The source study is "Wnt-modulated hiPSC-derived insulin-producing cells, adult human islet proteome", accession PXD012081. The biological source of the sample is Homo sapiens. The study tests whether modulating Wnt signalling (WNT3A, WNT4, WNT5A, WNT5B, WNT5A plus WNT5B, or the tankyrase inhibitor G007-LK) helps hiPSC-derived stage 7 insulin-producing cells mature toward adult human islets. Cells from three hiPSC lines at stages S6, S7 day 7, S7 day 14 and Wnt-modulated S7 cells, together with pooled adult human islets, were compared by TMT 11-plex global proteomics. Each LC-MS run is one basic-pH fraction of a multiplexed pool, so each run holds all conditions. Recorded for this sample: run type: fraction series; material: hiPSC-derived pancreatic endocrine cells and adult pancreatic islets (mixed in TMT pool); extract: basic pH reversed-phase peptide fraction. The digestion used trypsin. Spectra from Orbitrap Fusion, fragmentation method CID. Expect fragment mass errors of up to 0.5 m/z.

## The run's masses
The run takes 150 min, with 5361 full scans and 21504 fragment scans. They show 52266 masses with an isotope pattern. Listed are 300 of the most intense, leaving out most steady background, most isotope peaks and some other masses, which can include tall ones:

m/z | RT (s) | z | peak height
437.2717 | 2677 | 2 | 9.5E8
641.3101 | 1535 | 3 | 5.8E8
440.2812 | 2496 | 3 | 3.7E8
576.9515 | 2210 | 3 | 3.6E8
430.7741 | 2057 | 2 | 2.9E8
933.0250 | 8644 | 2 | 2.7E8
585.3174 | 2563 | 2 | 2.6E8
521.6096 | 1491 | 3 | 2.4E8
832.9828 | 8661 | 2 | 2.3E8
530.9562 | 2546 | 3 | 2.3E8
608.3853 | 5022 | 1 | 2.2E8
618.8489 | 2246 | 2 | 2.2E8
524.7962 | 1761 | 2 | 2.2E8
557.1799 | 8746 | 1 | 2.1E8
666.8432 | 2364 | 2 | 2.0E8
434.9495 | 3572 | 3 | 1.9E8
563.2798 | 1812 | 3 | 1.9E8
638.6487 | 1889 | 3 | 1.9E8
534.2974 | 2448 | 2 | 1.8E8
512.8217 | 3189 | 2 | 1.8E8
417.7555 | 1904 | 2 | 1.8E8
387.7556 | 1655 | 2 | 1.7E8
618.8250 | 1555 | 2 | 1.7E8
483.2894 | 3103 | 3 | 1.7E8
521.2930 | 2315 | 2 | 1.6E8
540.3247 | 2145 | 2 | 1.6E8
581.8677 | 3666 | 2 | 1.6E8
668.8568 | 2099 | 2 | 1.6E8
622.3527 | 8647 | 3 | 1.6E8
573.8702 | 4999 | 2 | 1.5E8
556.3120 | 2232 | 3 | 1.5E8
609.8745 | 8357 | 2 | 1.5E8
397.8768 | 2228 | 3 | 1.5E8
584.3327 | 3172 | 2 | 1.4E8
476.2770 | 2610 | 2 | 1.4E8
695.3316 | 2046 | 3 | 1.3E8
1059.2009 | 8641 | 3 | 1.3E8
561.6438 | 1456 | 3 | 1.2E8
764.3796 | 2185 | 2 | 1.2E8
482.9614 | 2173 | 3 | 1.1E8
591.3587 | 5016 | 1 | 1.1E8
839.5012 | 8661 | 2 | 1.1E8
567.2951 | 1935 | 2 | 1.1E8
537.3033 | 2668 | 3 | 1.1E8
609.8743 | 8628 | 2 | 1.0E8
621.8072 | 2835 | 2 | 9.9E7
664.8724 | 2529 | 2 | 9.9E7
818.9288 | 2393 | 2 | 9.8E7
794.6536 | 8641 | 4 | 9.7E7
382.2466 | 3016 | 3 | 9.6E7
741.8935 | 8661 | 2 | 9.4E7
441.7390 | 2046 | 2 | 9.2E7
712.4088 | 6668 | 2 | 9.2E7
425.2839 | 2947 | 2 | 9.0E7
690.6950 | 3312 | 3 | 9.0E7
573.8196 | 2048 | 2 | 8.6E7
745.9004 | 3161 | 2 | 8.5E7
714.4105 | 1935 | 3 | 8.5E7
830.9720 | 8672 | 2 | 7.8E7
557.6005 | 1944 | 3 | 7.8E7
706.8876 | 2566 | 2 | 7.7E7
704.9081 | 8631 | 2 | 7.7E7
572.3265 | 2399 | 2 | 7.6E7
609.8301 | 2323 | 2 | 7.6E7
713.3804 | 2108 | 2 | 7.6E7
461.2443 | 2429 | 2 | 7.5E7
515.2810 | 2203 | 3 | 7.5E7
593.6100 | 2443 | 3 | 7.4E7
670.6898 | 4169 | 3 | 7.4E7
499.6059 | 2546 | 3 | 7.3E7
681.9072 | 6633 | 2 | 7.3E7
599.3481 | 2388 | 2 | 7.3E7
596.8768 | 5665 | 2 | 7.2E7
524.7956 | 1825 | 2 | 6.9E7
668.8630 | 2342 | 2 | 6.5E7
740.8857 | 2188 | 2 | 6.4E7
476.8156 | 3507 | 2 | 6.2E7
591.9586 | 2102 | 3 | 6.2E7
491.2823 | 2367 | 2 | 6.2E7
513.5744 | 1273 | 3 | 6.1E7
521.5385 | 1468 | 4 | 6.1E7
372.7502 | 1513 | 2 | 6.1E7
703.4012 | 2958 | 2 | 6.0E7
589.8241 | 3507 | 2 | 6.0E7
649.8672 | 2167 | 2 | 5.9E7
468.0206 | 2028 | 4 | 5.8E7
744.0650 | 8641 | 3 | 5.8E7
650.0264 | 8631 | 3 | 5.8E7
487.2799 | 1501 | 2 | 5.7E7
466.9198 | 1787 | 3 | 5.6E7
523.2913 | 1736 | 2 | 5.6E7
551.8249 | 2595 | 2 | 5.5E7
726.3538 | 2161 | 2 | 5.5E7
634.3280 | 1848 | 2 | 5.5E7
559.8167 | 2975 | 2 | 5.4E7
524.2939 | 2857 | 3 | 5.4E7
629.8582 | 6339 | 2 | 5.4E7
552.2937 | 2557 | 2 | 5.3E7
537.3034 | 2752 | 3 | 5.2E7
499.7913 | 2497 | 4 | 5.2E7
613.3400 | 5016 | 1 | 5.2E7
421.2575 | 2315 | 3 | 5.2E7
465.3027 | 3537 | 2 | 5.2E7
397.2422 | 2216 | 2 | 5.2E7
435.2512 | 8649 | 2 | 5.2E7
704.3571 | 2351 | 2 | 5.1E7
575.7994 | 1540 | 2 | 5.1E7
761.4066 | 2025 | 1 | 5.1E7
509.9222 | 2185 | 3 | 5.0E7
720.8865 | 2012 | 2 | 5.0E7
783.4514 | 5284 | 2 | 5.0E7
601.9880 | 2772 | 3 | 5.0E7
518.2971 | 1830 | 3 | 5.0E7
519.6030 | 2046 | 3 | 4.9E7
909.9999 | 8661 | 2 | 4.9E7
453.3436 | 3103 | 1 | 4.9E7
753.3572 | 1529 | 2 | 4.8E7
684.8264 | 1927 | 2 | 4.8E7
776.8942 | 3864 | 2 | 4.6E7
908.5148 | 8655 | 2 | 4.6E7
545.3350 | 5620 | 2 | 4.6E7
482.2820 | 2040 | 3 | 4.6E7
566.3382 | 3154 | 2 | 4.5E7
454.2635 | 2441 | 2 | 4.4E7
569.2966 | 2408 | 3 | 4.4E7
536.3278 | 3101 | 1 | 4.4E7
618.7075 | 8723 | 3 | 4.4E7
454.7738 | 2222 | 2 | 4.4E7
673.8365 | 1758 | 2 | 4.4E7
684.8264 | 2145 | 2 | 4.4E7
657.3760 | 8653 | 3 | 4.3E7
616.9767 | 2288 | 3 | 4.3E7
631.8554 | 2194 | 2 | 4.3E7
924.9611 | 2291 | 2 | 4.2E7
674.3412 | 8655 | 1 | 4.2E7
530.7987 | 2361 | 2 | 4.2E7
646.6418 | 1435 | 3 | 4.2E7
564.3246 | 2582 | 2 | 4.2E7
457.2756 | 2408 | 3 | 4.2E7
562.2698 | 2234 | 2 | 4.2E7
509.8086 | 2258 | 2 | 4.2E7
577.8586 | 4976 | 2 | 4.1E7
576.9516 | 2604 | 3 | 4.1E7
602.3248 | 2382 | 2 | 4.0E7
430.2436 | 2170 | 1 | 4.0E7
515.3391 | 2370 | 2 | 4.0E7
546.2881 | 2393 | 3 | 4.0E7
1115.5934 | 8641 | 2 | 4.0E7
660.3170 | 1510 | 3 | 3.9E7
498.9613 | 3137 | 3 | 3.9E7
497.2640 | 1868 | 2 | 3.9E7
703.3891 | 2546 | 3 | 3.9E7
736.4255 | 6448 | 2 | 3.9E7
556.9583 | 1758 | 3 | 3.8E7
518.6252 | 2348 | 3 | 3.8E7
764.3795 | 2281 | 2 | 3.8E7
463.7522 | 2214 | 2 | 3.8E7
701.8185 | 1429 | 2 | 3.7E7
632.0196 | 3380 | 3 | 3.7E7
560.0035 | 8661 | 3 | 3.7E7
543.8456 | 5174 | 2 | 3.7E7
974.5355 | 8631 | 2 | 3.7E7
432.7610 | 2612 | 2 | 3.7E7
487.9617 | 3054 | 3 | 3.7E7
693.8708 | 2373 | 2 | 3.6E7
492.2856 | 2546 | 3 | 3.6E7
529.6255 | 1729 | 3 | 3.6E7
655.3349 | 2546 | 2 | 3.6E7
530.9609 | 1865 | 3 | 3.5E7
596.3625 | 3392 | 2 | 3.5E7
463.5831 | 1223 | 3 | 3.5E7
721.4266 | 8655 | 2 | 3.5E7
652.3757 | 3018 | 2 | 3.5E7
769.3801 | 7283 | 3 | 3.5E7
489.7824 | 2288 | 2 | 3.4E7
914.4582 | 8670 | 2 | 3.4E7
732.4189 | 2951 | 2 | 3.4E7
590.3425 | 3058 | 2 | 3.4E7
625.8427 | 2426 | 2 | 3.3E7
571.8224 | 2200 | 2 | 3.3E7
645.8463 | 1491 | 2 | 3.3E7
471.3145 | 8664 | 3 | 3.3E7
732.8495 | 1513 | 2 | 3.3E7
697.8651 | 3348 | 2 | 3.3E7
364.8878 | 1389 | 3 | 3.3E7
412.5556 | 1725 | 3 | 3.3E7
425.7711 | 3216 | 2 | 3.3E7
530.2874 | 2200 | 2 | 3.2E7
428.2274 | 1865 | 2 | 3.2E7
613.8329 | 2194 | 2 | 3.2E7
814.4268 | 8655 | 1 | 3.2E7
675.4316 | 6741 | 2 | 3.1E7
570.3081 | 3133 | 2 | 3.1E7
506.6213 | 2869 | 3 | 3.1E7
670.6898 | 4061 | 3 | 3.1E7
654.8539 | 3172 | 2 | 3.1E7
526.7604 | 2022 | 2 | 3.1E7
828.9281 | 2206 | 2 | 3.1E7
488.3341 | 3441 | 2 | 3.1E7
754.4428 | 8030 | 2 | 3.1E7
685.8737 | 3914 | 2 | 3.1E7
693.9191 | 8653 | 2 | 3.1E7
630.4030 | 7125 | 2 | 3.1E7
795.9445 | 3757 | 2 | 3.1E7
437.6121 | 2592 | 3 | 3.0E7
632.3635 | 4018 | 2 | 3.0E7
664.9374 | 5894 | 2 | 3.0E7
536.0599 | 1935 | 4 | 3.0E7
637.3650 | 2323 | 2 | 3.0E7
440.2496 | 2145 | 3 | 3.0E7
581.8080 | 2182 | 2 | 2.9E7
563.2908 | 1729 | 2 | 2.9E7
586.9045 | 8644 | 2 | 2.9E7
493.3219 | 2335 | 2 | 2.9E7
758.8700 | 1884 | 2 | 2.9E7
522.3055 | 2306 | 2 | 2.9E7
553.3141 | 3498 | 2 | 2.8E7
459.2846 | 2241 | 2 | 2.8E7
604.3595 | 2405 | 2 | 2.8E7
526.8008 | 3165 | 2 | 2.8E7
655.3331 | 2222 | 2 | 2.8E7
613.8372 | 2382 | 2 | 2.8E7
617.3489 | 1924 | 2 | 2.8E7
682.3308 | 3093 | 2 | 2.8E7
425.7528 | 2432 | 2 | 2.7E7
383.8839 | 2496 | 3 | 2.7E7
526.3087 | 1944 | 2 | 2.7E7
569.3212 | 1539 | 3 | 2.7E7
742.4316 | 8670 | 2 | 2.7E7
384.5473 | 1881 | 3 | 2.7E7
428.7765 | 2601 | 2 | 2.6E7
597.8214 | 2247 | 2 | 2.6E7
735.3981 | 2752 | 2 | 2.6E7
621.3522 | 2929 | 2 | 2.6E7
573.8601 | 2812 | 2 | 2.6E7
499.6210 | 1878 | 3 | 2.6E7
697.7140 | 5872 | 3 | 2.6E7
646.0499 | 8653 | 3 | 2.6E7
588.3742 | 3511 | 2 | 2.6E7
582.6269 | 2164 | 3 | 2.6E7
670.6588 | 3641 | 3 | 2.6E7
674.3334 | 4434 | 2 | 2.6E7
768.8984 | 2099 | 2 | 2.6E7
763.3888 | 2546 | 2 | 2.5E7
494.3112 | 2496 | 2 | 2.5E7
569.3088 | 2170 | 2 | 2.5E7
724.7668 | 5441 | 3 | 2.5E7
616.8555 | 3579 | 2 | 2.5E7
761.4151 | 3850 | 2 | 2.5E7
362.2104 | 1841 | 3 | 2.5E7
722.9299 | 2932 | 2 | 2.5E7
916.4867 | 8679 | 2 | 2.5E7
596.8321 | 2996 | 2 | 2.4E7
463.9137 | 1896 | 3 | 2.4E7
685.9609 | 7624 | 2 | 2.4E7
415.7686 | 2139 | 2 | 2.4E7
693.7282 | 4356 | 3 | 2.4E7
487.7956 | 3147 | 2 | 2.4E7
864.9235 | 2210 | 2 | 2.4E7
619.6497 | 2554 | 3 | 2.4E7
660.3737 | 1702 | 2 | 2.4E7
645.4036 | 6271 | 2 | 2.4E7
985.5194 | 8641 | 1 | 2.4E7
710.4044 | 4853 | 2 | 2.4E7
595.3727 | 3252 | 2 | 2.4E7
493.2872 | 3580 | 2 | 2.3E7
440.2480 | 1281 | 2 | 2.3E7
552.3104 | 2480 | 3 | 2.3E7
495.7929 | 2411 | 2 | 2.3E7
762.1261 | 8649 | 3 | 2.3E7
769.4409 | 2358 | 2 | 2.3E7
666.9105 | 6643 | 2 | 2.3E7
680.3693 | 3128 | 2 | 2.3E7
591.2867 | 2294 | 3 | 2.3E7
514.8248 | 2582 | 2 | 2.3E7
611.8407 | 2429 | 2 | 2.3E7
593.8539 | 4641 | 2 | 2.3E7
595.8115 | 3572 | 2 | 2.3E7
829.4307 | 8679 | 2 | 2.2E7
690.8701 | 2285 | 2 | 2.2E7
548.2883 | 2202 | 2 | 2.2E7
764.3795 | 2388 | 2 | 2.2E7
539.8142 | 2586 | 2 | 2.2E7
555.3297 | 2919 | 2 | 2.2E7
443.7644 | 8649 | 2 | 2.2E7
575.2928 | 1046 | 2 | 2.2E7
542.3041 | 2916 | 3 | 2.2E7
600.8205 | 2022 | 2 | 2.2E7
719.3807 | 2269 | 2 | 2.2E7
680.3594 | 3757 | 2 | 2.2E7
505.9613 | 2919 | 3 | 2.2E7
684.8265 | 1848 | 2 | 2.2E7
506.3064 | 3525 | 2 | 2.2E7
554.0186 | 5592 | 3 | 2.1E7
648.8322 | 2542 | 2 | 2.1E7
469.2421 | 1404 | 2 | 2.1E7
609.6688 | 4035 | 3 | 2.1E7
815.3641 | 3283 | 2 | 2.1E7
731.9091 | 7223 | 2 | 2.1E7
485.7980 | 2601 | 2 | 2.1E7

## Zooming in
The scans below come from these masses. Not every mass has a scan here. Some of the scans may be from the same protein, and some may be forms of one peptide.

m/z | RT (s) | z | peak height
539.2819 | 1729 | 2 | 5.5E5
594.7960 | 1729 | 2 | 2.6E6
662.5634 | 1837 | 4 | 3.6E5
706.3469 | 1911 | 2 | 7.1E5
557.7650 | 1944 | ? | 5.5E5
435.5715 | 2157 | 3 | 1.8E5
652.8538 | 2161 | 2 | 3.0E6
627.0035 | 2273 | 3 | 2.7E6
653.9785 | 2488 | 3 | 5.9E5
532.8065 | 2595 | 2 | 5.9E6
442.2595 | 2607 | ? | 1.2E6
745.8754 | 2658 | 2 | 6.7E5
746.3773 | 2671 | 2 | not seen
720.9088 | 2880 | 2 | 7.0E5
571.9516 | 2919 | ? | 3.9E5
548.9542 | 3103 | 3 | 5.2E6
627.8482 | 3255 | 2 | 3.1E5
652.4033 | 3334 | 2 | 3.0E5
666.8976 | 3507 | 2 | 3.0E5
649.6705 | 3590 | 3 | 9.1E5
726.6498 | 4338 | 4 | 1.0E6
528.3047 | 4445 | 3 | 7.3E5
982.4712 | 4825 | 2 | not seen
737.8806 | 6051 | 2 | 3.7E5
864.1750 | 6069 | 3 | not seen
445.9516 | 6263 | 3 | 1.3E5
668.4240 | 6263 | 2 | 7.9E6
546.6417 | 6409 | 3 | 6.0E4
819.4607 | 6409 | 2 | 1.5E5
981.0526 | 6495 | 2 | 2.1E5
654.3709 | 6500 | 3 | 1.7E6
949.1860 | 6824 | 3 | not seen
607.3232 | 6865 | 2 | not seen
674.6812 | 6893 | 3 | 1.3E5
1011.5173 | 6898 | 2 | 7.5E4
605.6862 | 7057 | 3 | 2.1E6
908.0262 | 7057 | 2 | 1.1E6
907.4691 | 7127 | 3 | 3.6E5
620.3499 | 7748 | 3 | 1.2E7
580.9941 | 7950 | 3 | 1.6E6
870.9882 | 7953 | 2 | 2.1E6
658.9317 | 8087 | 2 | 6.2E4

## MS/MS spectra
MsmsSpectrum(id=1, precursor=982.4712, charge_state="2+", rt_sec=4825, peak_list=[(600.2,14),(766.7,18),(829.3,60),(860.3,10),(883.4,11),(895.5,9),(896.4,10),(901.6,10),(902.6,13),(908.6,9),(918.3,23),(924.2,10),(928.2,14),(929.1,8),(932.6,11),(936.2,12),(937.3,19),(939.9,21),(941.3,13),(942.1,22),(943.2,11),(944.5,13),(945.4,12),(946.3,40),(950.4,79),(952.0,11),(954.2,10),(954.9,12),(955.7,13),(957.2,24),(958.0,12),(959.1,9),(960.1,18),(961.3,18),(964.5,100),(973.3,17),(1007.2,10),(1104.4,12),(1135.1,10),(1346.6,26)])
Best match: (ac)-MEESVNQM(ox)QPLNEK(tmt) (probable)
From: RNA-binding protein RO60 (RO60, P10155)
Assignments:
  829.3 y5
  860.3 b7
  957.2 y6
  973.3 p-H2O++
  1007.2 b8
  1104.4 y7
  1135.1 b9
  1346.6 y9

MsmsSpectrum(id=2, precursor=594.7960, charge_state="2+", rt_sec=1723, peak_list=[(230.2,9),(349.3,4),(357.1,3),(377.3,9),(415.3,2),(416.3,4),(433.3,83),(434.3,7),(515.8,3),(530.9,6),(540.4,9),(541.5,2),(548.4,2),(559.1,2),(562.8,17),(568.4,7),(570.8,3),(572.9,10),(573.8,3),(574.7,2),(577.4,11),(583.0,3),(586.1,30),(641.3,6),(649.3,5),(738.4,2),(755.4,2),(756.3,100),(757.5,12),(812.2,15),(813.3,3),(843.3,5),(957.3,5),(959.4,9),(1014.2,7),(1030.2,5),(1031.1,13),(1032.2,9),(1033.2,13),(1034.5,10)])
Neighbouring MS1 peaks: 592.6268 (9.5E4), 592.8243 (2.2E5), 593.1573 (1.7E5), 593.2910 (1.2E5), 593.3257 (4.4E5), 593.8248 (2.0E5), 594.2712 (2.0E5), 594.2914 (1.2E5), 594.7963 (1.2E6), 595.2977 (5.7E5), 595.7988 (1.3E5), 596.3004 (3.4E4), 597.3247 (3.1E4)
Best match: (tmt)-FYTDSNGR (confident)
From: Lysosomal alpha-mannosidase (MAN2B1, O00754)
Assignments:
  349.3 a1
  377.3 b1
  415.3 y4-H2O
  433.3 y4
  434.3 y4 iso1
  540.4 b2
  541.5 b2 iso1
  548.4 y5
  586.1 p-H2O++
  641.3 b3
  649.3 y6
  738.4 b4-H2O
  756.3 b4
  812.2 y7
  813.3 y7 iso1
  843.3 b5
  957.3 b6

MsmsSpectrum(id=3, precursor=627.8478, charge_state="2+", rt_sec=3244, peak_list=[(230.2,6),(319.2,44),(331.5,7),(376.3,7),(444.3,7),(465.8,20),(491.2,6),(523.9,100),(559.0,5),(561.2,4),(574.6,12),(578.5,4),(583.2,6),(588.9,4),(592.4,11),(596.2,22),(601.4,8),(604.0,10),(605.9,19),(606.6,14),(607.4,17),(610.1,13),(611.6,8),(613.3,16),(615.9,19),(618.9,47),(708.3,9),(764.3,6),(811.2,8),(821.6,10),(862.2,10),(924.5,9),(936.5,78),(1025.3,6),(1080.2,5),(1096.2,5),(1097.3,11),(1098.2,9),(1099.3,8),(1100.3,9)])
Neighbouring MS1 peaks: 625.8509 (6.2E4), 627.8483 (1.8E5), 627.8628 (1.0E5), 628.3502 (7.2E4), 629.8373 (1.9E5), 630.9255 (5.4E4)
Best match: (tmt)-TIYTIDGSR (confident)
From: Serine/threonine-protein kinase DCLK2 (DCLK2, Q8N568)
Assignments:
  319.2 y3
  444.3 b2
  607.4 b3
  618.9 p-H2O++
  708.3 b4
  811.2 y7
  821.6 b5
  924.5 y8
  936.5 b6

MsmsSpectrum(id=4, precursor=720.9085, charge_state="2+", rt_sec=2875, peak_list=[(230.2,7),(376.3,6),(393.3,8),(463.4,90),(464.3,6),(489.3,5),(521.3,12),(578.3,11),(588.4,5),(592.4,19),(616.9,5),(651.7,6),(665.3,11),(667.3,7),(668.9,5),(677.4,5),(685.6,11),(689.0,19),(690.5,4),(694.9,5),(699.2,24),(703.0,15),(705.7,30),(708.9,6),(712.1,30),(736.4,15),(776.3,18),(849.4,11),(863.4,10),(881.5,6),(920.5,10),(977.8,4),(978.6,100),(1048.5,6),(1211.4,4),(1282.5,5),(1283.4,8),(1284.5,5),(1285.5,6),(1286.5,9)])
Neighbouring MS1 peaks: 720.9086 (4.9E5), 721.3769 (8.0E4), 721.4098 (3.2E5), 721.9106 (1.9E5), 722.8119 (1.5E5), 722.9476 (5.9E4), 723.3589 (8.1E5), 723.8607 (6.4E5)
Best match: (tmt)-YQAIASN(deam)SK(tmt) (confident)
From: Erlin-1 (ERLIN1, O75477)
Assignments:
  376.3 y1
  393.3 b1
  463.4 y2
  464.3 y2 iso1
  521.3 b2
  578.3 y3
  592.4 b3
  665.3 y4
  677.4 a4
  712.1 p-H2O++
  736.4 y5
  776.3 b5
  849.4 y6
  863.4 b6
  920.5 y7
  978.6 b7

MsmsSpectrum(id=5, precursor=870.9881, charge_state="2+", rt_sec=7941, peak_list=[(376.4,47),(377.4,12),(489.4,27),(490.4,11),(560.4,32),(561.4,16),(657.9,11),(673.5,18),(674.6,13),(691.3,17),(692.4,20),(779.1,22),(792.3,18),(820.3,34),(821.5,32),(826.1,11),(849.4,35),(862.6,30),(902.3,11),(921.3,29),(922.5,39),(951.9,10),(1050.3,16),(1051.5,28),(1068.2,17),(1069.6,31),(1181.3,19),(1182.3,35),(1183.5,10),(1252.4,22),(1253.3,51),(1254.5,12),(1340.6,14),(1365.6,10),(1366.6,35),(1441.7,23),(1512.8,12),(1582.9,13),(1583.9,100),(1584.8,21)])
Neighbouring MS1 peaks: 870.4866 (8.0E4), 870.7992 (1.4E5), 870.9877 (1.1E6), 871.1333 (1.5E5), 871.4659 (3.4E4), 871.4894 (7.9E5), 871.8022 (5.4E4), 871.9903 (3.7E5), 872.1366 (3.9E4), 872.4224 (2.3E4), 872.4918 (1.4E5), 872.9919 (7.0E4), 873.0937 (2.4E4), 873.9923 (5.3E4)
Best match: (tmt)-ATC(cam)EETFLAIK(tmt) (confident)
From: Carboxypeptidase B (CPB1, P15086)
Assignments:
  376.4 y1
  377.4 y1 iso1
  489.4 y2
  490.4 y2 iso1
  560.4 y3
  561.4 y3 iso1
  673.5 y4
  691.3 b4
  792.3 a5
  820.3 b5 or y5
  921.3 b6
  1050.3 b7-H2O or y7
  1068.2 b7
  1252.4 b9
  1365.6 b10

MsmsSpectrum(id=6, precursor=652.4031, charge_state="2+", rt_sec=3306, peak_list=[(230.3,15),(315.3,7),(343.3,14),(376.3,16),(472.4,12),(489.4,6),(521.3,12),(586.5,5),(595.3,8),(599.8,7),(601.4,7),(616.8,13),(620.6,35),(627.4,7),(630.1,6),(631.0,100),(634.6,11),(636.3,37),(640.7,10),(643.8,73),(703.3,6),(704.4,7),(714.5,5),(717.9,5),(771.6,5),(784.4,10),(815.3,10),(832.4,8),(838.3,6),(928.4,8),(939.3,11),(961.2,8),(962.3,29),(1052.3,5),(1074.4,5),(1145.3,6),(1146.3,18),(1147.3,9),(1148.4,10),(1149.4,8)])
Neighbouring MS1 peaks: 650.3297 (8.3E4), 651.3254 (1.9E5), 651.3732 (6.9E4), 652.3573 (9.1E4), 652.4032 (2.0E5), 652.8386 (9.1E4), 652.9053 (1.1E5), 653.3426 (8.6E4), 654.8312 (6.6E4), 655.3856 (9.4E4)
Best match: (tmt)-LEQNTIK(tmt) (confident)
From: Slit homolog 2 protein (SLIT2, O94813)
Assignments:
  315.3 a1
  343.3 b1
  376.3 y1
  489.4 y2
  704.4 y4
  714.5 b4
  815.3 b5
  832.4 y5
  928.4 b6

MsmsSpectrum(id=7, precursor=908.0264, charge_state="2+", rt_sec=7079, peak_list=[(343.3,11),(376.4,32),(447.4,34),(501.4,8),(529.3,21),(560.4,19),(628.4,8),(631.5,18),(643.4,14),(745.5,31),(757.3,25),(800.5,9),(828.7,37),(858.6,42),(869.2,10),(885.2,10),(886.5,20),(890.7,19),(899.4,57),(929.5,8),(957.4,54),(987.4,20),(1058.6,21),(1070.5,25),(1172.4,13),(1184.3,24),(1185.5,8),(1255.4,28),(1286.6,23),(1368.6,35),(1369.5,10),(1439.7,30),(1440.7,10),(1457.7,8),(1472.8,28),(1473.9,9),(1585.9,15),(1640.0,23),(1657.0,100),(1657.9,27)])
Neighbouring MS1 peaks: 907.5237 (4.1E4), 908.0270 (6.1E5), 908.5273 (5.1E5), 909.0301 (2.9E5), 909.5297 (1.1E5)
Best match: (tmt)-LGENNAELNALAK(tmt) (confident)
From: Carboxypeptidase B (CPB1, P15086)
Assignments:
  343.3 b1
  376.4 y1
  447.4 y2
  501.4 a3
  529.3 b3
  560.4 y3
  628.4 b10++
  631.5 y4
  643.4 b4
  745.5 y5
  757.3 b5
  800.5 a6
  828.7 b6
  858.6 y6
  899.4 p-H2O++
  929.5 a7
  957.4 b7
  987.4 y7
  1058.6 y8
  1070.5 b8
  1172.4 y9
  1184.3 b9
  1255.4 b10
  1286.6 y10
  1368.6 b11
  1369.5 b11 iso1
  1439.7 b12
  1440.7 b12 iso1
  1472.8 y12
  1473.9 y12 iso1

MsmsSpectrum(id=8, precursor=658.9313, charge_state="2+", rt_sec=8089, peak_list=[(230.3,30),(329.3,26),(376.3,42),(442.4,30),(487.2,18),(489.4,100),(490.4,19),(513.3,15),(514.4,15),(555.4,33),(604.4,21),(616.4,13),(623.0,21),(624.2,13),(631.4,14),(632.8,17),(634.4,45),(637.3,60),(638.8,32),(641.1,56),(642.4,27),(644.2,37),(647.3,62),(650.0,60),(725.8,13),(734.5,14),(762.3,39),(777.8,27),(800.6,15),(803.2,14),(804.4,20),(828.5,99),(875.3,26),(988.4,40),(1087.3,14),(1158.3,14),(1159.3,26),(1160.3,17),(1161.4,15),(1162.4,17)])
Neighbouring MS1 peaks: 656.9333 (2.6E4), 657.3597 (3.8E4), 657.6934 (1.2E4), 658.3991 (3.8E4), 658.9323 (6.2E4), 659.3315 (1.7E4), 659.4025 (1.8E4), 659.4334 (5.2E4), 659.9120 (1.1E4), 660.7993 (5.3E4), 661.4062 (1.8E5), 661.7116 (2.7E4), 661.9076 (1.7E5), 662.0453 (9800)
Best match: (tmt)-VLLSADLK(tmt) (confident)
From: Sodium-independent sulfate anion transporter (SLC26A11, Q86WA9)
Assignments:
  329.3 b1
  376.3 y1
  442.4 b2
  489.4 y2
  490.4 y2 iso1
  555.4 b3
  604.4 y3
  642.4 b4
  650.0 p-H2O++
  762.3 y5
  828.5 b6
  988.4 y7

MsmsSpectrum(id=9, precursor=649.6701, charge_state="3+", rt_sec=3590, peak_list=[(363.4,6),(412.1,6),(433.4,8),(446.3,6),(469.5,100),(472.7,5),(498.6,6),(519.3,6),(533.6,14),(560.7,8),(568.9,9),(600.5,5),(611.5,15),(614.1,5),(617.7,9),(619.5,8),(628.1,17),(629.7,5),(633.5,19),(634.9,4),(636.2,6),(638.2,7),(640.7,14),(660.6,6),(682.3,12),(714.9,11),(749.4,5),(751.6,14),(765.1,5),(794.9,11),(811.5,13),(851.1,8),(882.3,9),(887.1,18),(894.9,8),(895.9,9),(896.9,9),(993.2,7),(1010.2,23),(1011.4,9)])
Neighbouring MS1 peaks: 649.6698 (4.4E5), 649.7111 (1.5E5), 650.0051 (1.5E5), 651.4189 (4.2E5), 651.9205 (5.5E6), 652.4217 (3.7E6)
Best match: (tmt)-RELPPDQAEYC(cam)IAR (confident)
From: Alpha-actinin-4 (ACTN4, O43707) (or a close relative)
Assignments:
  363.4 b4++
  469.5 b6++
  533.6 b7++
  568.9 b8++
  611.5 y10++
  633.5 b9++
  682.3 y5
  714.9 b10++
  794.9 b11++
  811.5 y6
  851.1 b12++
  882.3 y7
  887.1 b13++
  1010.2 y8
  1011.4 y8 iso1

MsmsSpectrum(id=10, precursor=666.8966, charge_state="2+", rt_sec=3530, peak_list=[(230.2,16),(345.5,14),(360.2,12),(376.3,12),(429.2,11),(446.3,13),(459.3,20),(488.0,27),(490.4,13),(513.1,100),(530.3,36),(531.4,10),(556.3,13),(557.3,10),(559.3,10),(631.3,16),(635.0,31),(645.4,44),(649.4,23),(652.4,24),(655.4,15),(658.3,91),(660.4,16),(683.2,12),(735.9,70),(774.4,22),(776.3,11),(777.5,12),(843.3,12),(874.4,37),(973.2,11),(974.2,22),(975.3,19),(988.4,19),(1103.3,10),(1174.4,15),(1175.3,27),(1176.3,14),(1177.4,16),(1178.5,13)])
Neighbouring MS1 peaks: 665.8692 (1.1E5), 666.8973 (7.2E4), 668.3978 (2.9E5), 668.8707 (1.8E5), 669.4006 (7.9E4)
Best match: (tmt)-DTINGLNK(tmt) (confident)
From: Peptide-N(4)-(N-acetyl-beta-glucosaminyl)asparagine amidase (NGLY1, Q96IV0)
Assignments:
  376.3 y1
  446.3 b2
  490.4 y2
  559.3 b3
  655.4 b4-H2O
  660.4 y4
  774.4 y5
  843.3 b6
  988.4 y7

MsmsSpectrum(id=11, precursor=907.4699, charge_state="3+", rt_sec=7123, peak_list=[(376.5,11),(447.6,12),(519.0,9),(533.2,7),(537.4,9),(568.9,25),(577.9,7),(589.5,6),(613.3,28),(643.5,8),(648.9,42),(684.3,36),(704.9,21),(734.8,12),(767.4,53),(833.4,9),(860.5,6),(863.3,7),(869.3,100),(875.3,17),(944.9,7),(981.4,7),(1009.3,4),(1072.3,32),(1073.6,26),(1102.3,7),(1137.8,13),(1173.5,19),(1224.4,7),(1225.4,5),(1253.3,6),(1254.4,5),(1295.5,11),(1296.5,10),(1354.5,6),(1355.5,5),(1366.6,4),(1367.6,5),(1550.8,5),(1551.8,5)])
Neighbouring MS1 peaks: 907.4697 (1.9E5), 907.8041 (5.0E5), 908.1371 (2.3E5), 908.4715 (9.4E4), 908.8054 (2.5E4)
Best match: (tmt)-QADVPAAVTAAAATT(ph)PAAEDAAAK(tmt) (probable) or (tmt)-QADVPAAVTAAAAT(ph)TPAAEDAAAK(tmt) (unlikely)
The site of the modification is ambiguous.
From: Neuromodulin (GAP43, P17677)
Assignments, assuming the first:
  376.5 y1
  589.5 y4
  643.5 b4
  684.3 b13++
  734.8 b14++
  833.4 y6
  860.5 b17-H3PO4++
  981.4 b8
  1009.3 b19++
  1072.3 y9
  1102.3 b21++
  1137.8 b22++ or y22-H2O++
  1253.3 y10
  1254.4 y10 iso1
  1295.5 b12
  1296.5 b12 iso1
  1354.5 y11
  1355.5 y11 iso1
  1366.6 b13
  1367.6 b13 iso1
  1550.8 b15-H3PO4
  1551.8 b15-H3PO4 iso1

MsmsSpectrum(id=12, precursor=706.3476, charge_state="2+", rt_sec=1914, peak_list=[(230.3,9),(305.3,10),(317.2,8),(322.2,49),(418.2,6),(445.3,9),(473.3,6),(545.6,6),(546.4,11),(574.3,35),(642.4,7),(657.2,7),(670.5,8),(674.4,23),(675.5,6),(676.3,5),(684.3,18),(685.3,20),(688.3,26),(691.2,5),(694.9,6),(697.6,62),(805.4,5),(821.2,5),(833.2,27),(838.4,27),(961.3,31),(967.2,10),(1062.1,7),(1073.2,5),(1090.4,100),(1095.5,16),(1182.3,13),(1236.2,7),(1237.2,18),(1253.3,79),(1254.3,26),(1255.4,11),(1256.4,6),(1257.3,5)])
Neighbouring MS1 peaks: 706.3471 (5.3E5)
Best match: (tmt)-SQEQMQEFR (confident)
From: Alpha-actinin-4 (ACTN4, O43707)
Assignments:
  305.3 y2-NH3
  317.2 b1
  322.2 y2
  445.3 b2
  546.4 a3
  574.3 b3
  674.4 a4
  684.3 b4-H2O
  685.3 b4-NH3
  697.6 p-H2O++
  805.4 a5
  821.2 y6-NH3
  833.2 b5
  838.4 y6
  961.3 b6
  967.2 y7
  1090.4 b7
  1095.5 y8

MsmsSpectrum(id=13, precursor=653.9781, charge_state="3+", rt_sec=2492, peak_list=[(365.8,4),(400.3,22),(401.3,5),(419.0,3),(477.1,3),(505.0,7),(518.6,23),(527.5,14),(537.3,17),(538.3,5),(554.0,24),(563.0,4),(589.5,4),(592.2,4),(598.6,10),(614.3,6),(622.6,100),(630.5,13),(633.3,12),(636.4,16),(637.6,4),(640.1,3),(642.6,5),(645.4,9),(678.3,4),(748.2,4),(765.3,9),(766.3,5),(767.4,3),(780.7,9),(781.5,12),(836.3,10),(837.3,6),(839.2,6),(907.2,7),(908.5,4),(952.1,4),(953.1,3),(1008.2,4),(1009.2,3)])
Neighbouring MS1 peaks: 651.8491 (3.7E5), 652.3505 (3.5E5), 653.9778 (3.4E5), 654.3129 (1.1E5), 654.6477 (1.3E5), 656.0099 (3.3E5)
Best match: (tmt)-DSC(cam)SC(cam)LTAAEVHPAGR (confident)
From: Tyrosine-protein kinase receptor UFO (AXL, P30530)
Assignments:
  400.3 y4
  401.3 y4 iso1
  537.3 y5
  538.3 y5 iso1
  592.2 b3
  598.6 b9++
  636.4 y6
  637.6 y6 iso1
  748.2 y7-NH3
  765.3 y7
  766.3 y7 iso1
  780.7 b12++
  836.3 y8
  837.3 y8 iso1
  839.2 b5
  907.2 y9

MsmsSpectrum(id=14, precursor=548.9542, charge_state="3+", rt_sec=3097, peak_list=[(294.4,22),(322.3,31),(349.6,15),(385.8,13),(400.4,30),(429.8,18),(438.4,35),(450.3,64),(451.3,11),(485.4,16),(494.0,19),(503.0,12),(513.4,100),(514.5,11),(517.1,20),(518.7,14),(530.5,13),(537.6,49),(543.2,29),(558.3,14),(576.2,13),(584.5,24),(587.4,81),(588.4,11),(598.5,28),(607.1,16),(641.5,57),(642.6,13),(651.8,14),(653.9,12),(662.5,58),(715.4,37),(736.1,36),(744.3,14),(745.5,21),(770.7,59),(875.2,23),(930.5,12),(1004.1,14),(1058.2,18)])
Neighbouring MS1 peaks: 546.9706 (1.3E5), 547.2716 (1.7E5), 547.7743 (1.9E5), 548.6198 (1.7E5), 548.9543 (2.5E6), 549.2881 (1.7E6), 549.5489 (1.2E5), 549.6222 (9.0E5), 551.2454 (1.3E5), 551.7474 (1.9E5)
Best match: (tmt)-LGIQEC(cam)QHQFR (possible) or (tmt)-IGIQEC(cam)QHQFR (possible)
Mass alone cannot separate the I and L versions.
From: Proto-oncogene Wnt-3 (WNT3, P56703) (or a close relative)
Assignments, assuming the first:
  294.4 y4++
  322.3 y2
  385.8 b5++
  400.4 b2
  438.4 y6++
  450.3 y3
  451.3 y3 iso1
  485.4 a3
  494.0 y7-H2O++
  503.0 y7++
  513.4 b3
  514.5 b3 iso1
  543.2 p-H2O+++
  587.4 y4
  588.4 y4 iso1
  598.5 b8++
  641.5 b4
  642.6 b4 iso1
  651.8 y10++
  662.5 b9++
  715.4 y5
  736.1 b10++
  770.7 b5
  930.5 b6

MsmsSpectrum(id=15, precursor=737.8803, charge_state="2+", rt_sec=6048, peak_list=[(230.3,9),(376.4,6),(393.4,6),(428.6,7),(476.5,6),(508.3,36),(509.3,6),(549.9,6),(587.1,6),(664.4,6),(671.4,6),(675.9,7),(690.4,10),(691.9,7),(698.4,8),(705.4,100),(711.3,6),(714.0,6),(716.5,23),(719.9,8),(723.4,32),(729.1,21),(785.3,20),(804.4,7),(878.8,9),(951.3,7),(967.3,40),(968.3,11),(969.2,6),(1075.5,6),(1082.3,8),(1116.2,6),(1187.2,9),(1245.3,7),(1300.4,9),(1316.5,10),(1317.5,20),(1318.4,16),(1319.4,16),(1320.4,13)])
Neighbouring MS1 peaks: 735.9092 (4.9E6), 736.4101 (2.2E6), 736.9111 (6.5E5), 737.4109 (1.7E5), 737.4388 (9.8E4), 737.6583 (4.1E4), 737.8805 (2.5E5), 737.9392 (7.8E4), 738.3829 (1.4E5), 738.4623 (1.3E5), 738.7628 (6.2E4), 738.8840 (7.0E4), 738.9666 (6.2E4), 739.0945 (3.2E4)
Best match: (tmt)-YDYNPSFAIR (confident)
From: Isoform 2 of 5'-nucleotidase domain-containing protein 2 (NT5DC2, Q9H857-2) (or a close relative)
Assignments:
  508.3 b2
  509.3 b2 iso1
  671.4 b3
  690.4 y6
  729.1 p-H2O++
  785.3 b4
  804.4 y7
  951.3 b6-H2O
  967.3 y8
  968.3 y8 iso1
  1082.3 y9
  1116.2 b7
  1187.2 b8
  1300.4 b9

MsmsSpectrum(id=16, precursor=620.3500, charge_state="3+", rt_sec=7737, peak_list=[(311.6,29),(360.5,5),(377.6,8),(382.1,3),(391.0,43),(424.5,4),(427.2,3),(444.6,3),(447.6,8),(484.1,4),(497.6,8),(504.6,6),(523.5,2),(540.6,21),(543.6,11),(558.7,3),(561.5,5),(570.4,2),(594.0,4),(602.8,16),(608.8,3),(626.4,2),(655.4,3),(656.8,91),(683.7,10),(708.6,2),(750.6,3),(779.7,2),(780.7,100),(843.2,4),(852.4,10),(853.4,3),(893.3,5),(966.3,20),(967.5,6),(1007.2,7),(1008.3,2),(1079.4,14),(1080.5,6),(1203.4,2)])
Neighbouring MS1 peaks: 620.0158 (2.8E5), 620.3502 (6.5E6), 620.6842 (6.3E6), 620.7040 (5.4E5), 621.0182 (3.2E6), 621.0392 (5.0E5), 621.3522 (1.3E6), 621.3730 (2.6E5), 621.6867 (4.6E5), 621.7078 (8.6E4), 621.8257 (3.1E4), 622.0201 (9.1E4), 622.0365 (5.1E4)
Best match: (tmt)-VDVIPVNLPGEHGQR (confident)
From: Fibronectin (FN1, P02751)
Assignments:
  360.5 y3
  391.0 y7++
  444.6 b2
  447.6 y8++
  484.1 b7++
  497.6 y4
  504.6 y9++
  540.6 b8++
  543.6 b3
  602.8 y11++
  626.4 y5
  656.8 b4
  683.7 y6
  750.6 b12++
  780.7 y7
  843.2 b14++

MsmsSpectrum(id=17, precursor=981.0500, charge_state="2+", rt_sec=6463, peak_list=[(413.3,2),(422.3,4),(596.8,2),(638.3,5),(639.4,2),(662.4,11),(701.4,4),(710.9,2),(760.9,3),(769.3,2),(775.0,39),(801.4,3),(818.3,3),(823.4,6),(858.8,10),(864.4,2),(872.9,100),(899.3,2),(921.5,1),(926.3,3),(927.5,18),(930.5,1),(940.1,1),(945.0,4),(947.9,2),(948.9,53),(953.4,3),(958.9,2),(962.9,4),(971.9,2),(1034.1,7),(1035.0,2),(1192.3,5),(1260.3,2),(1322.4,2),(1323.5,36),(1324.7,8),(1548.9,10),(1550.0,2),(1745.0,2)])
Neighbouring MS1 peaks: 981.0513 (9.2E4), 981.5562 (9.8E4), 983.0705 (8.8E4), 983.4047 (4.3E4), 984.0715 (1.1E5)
Best match: (tmt)-GGK(tmt)PEPPAMPQPVPT (confident)
From: Small ribosomal subunit protein uS3 (RPS3, P23396)
Assignments:
  413.3 y4
  596.8 b8++
  638.3 y6
  639.4 y6 iso1
  662.4 b9++
  701.4 b3
  769.3 y7
  775.0 b11++
  872.9 b13++
  927.5 b5
  971.9 p-H2O++
  1323.5 b9
  1324.7 b9 iso1
  1548.9 b11
  1550.0 b11 iso1
  1745.0 b13

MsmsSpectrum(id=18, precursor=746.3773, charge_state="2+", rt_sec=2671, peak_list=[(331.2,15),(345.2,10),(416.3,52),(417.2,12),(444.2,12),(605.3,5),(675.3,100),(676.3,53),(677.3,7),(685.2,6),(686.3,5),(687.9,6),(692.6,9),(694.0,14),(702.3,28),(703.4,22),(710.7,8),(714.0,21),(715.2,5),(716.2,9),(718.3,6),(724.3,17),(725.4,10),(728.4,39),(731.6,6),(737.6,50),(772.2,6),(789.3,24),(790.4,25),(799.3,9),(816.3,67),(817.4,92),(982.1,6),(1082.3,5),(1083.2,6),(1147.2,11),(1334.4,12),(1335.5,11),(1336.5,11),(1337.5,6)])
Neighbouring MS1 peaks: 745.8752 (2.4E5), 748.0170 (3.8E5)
Best match: (tmt)-DTNDNPPVFSR picked at isotope +1 (confident)
From: Protocadherin gamma-B6 (PCDHGB6, Q9Y5F9)
Assignments:
  345.2 b1
  605.3 y5
  675.3 b4
  676.3 b4 iso1
  685.2 y6-NH3
  702.3 y6
  772.2 b5-NH3
  789.3 b5
  799.3 y7-NH3
  816.3 y7

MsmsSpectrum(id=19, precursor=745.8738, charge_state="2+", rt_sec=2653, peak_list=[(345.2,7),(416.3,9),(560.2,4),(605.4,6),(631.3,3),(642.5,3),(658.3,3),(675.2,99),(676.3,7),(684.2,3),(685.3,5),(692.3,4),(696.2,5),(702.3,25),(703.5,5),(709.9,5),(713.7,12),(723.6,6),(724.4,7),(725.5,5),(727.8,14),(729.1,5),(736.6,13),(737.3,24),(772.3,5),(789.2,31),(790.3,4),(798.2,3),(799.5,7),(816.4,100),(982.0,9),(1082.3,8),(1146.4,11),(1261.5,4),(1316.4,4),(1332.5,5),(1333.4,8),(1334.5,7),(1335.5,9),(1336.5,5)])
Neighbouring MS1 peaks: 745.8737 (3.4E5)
Best match: (tmt)-DTNDNPPVFSR (confident)
From: Protocadherin gamma-B6 (PCDHGB6, Q9Y5F9)
Assignments:
  345.2 b1
  560.2 b3
  605.4 y5
  658.3 b4-NH3
  675.2 b4
  676.3 b4 iso1
  684.2 y6-H2O
  685.3 y6-NH3
  702.3 y6
  703.5 y6 iso1
  736.6 p-H2O++
  772.3 b5-NH3
  789.2 b5
  790.3 b5 iso1
  798.2 y7-H2O
  799.5 y7-NH3
  816.4 y7
  1082.3 b8
  1146.4 y10
  1316.4 b10

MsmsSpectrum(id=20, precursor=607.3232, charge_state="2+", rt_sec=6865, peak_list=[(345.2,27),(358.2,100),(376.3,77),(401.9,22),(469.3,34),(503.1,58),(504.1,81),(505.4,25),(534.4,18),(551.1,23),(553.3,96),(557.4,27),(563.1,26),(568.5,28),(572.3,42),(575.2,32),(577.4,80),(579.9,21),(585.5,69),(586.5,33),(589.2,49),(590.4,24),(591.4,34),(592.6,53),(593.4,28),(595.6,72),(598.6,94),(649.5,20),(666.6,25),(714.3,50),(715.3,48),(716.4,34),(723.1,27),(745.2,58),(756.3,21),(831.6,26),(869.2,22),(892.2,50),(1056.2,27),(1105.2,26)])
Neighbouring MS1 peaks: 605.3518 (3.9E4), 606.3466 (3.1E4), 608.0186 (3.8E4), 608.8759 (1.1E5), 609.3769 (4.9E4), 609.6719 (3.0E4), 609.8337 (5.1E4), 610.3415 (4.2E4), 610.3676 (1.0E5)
Best match: (tmt)-DISAEFFR (probable)
From: E3 ubiquitin-protein ligase Topors (TOPORS, Q9NS56)
Assignments:
  345.2 b1
  469.3 y3
  598.6 p-H2O++
  745.2 b5
  756.3 y6
  869.2 y7

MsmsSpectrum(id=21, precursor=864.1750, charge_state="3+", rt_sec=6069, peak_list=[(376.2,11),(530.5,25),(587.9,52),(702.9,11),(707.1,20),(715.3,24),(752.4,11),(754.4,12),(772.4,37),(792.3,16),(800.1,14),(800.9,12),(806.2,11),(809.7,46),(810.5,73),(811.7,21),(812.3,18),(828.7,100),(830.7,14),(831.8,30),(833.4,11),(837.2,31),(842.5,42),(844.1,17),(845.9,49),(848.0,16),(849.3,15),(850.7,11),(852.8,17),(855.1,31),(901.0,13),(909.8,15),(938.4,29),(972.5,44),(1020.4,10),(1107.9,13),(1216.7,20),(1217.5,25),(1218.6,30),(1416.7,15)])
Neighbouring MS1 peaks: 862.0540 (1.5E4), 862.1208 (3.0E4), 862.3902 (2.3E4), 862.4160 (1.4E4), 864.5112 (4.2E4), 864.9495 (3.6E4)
Best match: (tmt)-K(tmt)K(tmt)DDETVDSLGPLEK(tmt) (confident)
From: Cell division cycle protein 23 homolog (CDC23, Q9UJX2)
Assignments:
  376.2 y1
  530.5 b3++
  587.9 b4++
  702.9 b6++
  715.3 y4
  752.4 b7++
  754.4 y5-H2O
  772.4 y5
  809.7 b8++
  901.0 b10-H2O++
  909.8 b10++
  938.4 b11++
  972.5 y7
  1416.7 y11

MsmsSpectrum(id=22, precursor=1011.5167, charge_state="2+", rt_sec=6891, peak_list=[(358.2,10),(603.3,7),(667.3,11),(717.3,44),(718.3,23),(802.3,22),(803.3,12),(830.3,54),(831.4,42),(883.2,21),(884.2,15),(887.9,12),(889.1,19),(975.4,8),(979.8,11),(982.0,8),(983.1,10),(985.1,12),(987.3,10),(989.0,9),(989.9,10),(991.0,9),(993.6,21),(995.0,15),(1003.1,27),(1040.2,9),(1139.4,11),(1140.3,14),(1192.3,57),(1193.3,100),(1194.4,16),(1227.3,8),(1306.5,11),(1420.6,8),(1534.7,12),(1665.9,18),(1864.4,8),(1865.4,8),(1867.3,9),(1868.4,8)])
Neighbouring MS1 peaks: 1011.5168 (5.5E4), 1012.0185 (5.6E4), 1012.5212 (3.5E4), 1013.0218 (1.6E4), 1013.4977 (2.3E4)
Best match: (tmt)-QMNNIPLVSETNNYR (confident)
From: Kelch repeat and BTB domain-containing protein 6 (KBTBD6, Q86V97)
Assignments:
  358.2 b1
  603.3 b3
  667.3 y5
  717.3 b4
  718.3 b4 iso1
  802.3 a5
  830.3 b5
  883.2 y7
  884.2 y7 iso1
  1040.2 b7
  1139.4 b8
  1192.3 y10

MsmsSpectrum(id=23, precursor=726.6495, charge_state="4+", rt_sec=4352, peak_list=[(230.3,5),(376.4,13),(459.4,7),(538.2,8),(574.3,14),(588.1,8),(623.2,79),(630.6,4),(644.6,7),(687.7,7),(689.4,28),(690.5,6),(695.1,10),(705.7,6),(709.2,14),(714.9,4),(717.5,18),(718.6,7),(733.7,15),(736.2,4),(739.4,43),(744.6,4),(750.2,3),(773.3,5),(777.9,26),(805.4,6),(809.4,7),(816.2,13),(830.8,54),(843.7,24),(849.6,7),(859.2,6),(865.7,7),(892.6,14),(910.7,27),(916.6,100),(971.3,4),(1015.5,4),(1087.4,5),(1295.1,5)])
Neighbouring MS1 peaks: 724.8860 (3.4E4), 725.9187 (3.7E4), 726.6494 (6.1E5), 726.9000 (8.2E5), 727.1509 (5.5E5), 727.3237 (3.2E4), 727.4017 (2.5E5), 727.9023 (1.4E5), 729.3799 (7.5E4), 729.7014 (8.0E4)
Best match: (tmt)-NDDDQK(tmt)IEQDGIK(tmt)PEDK(tmt) (confident)
From: Neuromodulin (GAP43, P17677)
Assignments:
  376.4 y1
  459.4 b2
  538.2 y5++
  574.3 b3
  588.1 b6++
  623.2 y7++
  644.6 b7++
  689.4 b4
  690.5 b4 iso1
  709.2 b8++
  717.5 y4
  718.6 y4 iso1
  739.4 y13+++
  744.6 y9++
  777.9 y14+++
  816.2 y15+++
  830.8 b10++
  843.7 b16+++
  859.2 b11++
  865.7 y11++

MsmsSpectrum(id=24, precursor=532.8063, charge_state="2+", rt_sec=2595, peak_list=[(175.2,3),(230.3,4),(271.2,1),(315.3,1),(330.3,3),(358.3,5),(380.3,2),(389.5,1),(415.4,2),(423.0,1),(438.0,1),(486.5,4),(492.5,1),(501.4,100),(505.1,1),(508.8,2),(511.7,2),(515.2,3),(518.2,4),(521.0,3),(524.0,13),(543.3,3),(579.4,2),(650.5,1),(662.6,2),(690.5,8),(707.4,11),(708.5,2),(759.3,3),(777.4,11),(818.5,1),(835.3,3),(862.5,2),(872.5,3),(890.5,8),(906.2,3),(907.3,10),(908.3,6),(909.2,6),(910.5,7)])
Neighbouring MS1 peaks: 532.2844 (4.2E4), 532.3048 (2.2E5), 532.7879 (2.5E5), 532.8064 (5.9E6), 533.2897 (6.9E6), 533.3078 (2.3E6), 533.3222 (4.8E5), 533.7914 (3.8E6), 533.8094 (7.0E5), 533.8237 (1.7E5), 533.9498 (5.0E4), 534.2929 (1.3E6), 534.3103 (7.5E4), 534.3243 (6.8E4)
Best match: (tmt)-QGAGFSLR (confident)
From: Neuropilin-2 (NRP2, O60462)
Assignments:
  175.2 y1
  330.3 a1
  524.0 p-H2O++
  543.3 b4
  707.4 y7
  708.5 y7 iso1
  777.4 b6
  872.5 b7-H2O
  890.5 b7

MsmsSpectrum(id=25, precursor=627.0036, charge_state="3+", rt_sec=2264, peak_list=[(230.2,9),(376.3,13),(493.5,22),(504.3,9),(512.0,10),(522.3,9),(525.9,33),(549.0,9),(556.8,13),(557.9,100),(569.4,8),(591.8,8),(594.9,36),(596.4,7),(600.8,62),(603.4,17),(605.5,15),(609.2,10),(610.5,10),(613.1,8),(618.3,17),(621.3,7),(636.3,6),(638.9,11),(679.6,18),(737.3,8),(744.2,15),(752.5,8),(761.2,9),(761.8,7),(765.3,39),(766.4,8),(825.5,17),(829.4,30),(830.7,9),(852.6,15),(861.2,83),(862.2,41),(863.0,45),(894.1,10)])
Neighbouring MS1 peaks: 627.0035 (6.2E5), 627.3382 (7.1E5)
Best match: (tmt)-YENEERPEVQK(tmt) (confident)
From: Palmitoyltransferase ZDHHC15 (ZDHHC15, Q96MV8)
Assignments:
  376.3 y1
  493.5 y6++
  504.3 y2
  522.3 b2
  525.9 b6++
  549.0 y7-H2O++
  557.9 y7++
  603.4 y3
  618.3 b3-H2O
  621.3 p-H2O+++
  636.3 b3
  638.9 b8++
  679.6 y9++ or b9-H2O++
  737.3 a4
  752.5 b10++
  765.3 b4
  766.4 b4 iso1
  829.4 y5

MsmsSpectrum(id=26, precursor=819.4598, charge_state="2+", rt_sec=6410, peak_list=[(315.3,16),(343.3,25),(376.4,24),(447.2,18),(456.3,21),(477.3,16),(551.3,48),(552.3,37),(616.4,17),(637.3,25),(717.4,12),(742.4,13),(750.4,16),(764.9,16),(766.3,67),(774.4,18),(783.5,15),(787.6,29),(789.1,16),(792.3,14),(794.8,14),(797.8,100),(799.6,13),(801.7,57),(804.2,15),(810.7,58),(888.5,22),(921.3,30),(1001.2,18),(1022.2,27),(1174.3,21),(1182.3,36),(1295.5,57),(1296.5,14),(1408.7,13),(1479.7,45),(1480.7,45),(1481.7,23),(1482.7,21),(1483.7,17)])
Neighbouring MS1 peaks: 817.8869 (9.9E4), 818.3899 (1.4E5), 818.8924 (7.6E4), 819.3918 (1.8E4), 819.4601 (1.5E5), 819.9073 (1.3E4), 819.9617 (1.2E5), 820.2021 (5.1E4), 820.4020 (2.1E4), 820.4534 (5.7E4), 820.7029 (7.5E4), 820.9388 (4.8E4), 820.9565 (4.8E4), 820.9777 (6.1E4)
Best match: (tmt)-ILC(cam)TGNLC(cam)TK(tmt) (confident)
From: Vacuolar protein sorting-associated protein 29 (VPS29, Q9UBQ0)
Assignments:
  315.3 a1
  343.3 b1
  376.4 y1
  456.3 b2
  477.3 y2
  616.4 b3
  637.3 y3
  717.4 b4
  750.4 y4
  774.4 b5
  810.7 p-H2O++
  888.5 b6
  921.3 y6
  1182.3 y8
  1295.5 y9
  1296.5 y9 iso1

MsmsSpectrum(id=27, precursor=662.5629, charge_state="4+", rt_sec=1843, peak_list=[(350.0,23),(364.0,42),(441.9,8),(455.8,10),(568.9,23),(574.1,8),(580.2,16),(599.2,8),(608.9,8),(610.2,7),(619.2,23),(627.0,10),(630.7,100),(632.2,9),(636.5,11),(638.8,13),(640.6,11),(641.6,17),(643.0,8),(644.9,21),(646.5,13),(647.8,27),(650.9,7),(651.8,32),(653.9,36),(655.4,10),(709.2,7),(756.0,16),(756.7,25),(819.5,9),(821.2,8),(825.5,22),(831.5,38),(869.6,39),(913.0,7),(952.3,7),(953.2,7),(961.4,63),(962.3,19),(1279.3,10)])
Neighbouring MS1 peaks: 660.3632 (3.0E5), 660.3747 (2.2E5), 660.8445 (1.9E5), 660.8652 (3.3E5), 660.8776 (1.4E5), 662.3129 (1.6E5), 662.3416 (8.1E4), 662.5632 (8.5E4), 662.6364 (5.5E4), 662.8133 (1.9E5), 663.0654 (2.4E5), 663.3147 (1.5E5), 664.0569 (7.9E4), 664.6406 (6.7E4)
Best match: unidentified

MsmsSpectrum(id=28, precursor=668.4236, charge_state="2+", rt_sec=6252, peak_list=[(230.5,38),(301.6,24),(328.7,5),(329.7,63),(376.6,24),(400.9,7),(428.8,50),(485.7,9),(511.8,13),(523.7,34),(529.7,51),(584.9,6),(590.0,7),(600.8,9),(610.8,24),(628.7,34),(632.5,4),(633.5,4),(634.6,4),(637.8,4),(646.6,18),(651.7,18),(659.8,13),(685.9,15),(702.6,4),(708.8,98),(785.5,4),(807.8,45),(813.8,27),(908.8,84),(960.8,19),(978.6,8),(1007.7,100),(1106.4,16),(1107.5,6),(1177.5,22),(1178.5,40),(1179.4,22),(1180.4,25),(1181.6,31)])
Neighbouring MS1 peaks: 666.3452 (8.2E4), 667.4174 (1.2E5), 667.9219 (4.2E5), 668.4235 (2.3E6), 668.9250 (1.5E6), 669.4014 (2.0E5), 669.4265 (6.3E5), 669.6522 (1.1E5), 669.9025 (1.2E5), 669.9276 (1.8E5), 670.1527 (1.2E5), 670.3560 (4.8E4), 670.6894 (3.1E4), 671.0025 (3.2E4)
Best match: (tmt)-VVTVGQFK(tmt) (confident)
From: Vacuolar protein sorting-associated protein 29 (VPS29, Q9UBQ0)
Assignments:
  301.6 a1
  329.7 b1
  376.6 y1
  511.8 b3-H2O
  523.7 y2
  529.7 b3
  600.8 a4
  610.8 b4-H2O
  628.7 b4
  633.5 y3-H2O
  651.7 y3
  659.8 p-H2O++
  685.9 b5
  708.8 y4
  807.8 y5
  813.8 b6
  908.8 y6
  960.8 b7
  1007.7 y7

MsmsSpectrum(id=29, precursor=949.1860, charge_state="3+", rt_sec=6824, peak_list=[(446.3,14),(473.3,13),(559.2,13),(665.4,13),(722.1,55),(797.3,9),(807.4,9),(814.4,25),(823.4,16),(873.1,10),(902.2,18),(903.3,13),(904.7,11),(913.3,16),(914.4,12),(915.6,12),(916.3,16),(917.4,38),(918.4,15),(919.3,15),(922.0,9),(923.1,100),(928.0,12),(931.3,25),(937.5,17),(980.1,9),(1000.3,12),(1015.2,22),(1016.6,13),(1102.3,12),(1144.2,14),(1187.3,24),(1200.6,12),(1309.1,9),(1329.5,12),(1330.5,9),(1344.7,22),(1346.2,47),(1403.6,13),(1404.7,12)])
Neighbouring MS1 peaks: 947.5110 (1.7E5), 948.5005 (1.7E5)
Best match: (tmt)-SEITNQLSVSDINSQSVGGARPK(tmt) (confident)
From: Zinc finger FYVE domain-containing protein 16 (ZFYVE16, Q7Z3T8)
Assignments:
  446.3 b2
  473.3 y2
  559.2 b3
  665.4 y11++
  722.1 y12++
  797.3 y6-NH3
  814.4 y6
  823.4 y14++
  902.2 b6
  903.3 b6 iso1
  913.3 y7
  914.4 y7 iso1
  916.3 y16++
  923.1 b15++
  1000.3 y8
  1016.6 b17++
  1144.2 y20++
  1187.3 b21++
  1200.6 y21++
  1329.5 y11
  1330.5 y11 iso1
  1403.6 b11
  1404.7 b11 iso1

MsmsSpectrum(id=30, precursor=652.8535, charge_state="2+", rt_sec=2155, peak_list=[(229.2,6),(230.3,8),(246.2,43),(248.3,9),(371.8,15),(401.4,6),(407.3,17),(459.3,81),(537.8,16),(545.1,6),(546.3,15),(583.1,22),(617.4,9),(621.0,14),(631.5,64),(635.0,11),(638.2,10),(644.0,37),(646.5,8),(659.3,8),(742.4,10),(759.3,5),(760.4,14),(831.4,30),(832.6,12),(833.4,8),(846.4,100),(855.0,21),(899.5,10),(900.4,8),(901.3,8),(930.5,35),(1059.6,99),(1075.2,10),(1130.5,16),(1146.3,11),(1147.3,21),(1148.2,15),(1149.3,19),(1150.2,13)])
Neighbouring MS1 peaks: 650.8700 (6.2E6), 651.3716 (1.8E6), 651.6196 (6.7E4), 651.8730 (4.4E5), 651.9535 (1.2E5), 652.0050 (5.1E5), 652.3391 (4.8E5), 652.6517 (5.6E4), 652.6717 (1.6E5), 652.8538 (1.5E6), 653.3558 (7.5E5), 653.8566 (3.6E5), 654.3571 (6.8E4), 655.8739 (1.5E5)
Best match: (tmt)-GGDSITAVEAR (confident)
From: Neuropilin-2 (NRP2, O60462)
Assignments:
  229.2 y2-NH3
  246.2 y2
  459.3 b3
  545.1 y5
  546.3 b4
  644.0 p-H2O++
  646.5 y6
  659.3 b5
  742.4 b6-H2O or y7-NH3
  759.3 y7
  760.4 b6
  831.4 b7
  846.4 y8
  930.5 b8
  1059.6 b9
  1130.5 b10

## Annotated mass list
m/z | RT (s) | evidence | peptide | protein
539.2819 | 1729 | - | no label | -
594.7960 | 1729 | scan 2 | (tmt)-FYTDSNGR | MAN2B1
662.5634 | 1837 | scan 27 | no label | -
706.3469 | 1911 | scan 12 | (tmt)-SQEQMQEFR | ACTN4
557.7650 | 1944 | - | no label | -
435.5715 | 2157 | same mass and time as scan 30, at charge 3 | (tmt)-GGDSITAVEAR | NRP2
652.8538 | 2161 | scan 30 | (tmt)-GGDSITAVEAR | NRP2
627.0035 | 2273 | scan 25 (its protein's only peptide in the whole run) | (tmt)-YENEERPEVQK(tmt) | ZDHHC15 (rests on one peptide)
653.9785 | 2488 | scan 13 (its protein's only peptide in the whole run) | (tmt)-DSC(cam)SC(cam)LTAAEVHPAGR | AXL (rests on one peptide)
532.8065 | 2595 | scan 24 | (tmt)-QGAGFSLR | NRP2
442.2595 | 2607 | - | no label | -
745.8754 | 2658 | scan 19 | (tmt)-DTNDNPPVFSR | PCDHGB6
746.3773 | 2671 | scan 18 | (tmt)-DTNDNPPVFSR picked at isotope +1 | PCDHGB6
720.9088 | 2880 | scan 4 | (tmt)-YQAIASN(deam)SK(tmt) | ERLIN1
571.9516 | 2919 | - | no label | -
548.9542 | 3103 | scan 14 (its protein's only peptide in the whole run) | (tmt)-LGIQEC(cam)QHQFR (I or L uncertain) | WNT3 (or a close relative) (rests on one peptide)
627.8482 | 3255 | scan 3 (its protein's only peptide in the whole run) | (tmt)-TIYTIDGSR | DCLK2 (rests on one peptide)
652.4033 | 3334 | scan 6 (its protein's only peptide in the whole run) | (tmt)-LEQNTIK(tmt) | SLIT2 (rests on one peptide)
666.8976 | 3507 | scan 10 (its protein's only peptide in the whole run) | (tmt)-DTINGLNK(tmt) | NGLY1 (rests on one peptide)
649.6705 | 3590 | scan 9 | (tmt)-RELPPDQAEYC(cam)IAR | ACTN4 (or a close relative)
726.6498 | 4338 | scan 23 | (tmt)-NDDDQK(tmt)IEQDGIK(tmt)PEDK(tmt) | GAP43
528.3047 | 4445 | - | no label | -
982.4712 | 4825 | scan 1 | (ac)-MEESVNQM(ox)QPLNEK(tmt) | RO60
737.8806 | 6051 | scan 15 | (tmt)-YDYNPSFAIR | NT5DC2 (or a close relative)
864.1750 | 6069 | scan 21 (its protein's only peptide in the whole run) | (tmt)-K(tmt)K(tmt)DDETVDSLGPLEK(tmt) | CDC23 (rests on one peptide)
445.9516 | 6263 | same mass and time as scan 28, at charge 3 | (tmt)-VVTVGQFK(tmt) | VPS29
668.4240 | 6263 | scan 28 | (tmt)-VVTVGQFK(tmt) | VPS29
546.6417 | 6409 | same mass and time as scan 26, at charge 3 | (tmt)-ILC(cam)TGNLC(cam)TK(tmt) | VPS29
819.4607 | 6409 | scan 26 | (tmt)-ILC(cam)TGNLC(cam)TK(tmt) | VPS29
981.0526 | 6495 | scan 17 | (tmt)-GGK(tmt)PEPPAMPQPVPT | RPS3
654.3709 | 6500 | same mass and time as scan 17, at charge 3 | (tmt)-GGK(tmt)PEPPAMPQPVPT | RPS3
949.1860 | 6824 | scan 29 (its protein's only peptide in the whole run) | (tmt)-SEITNQLSVSDINSQSVGGARPK(tmt) | ZFYVE16 (rests on one peptide)
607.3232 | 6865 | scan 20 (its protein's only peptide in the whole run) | (tmt)-DISAEFFR | TOPORS (rests on one peptide)
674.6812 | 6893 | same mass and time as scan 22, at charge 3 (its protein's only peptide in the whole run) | (tmt)-QMNNIPLVSETNNYR | KBTBD6 (rests on one peptide)
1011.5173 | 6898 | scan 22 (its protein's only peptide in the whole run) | (tmt)-QMNNIPLVSETNNYR | KBTBD6 (rests on one peptide)
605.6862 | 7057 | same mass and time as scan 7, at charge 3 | (tmt)-LGENNAELNALAK(tmt) | CPB1
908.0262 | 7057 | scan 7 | (tmt)-LGENNAELNALAK(tmt) | CPB1
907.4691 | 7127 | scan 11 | (tmt)-QADVPAAVTAAAATT(ph)PAAEDAAAK(tmt) (site uncertain) | GAP43
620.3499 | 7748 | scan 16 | (tmt)-VDVIPVNLPGEHGQR | FN1
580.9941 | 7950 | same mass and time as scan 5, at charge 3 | (tmt)-ATC(cam)EETFLAIK(tmt) | CPB1
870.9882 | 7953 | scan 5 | (tmt)-ATC(cam)EETFLAIK(tmt) | CPB1
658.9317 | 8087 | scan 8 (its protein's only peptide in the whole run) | (tmt)-VLLSADLK(tmt) | SLC26A11 (rests on one peptide)

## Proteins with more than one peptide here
- Scans 5 and 7: 2 peptides of Carboxypeptidase B (CPB1, P15086). These scans cover residues 320-332 and 396-406 of its 417 residues.
- Scans 9 and 12: 2 peptides of Alpha-actinin-4 (ACTN4, O43707). These scans cover residues 763-771 and 869-882 of its 911 residues. 1 of the peptides could also come from a close relative.
- Scans 11 and 23: 2 peptides of Neuromodulin (GAP43, P17677). These scans cover residues 14-30 and 167-190 of its 238 residues.
- Scans 24 and 30: 2 peptides of Neuropilin-2 (NRP2, O60462). These scans cover residues 131-138 and 508-518 of its 931 residues.
- Scans 26 and 28: 2 peptides of Vacuolar protein sorting-associated protein 29 (VPS29, Q9UBQ0). These scans cover residues 34-43 and 74-81 of its 182 residues.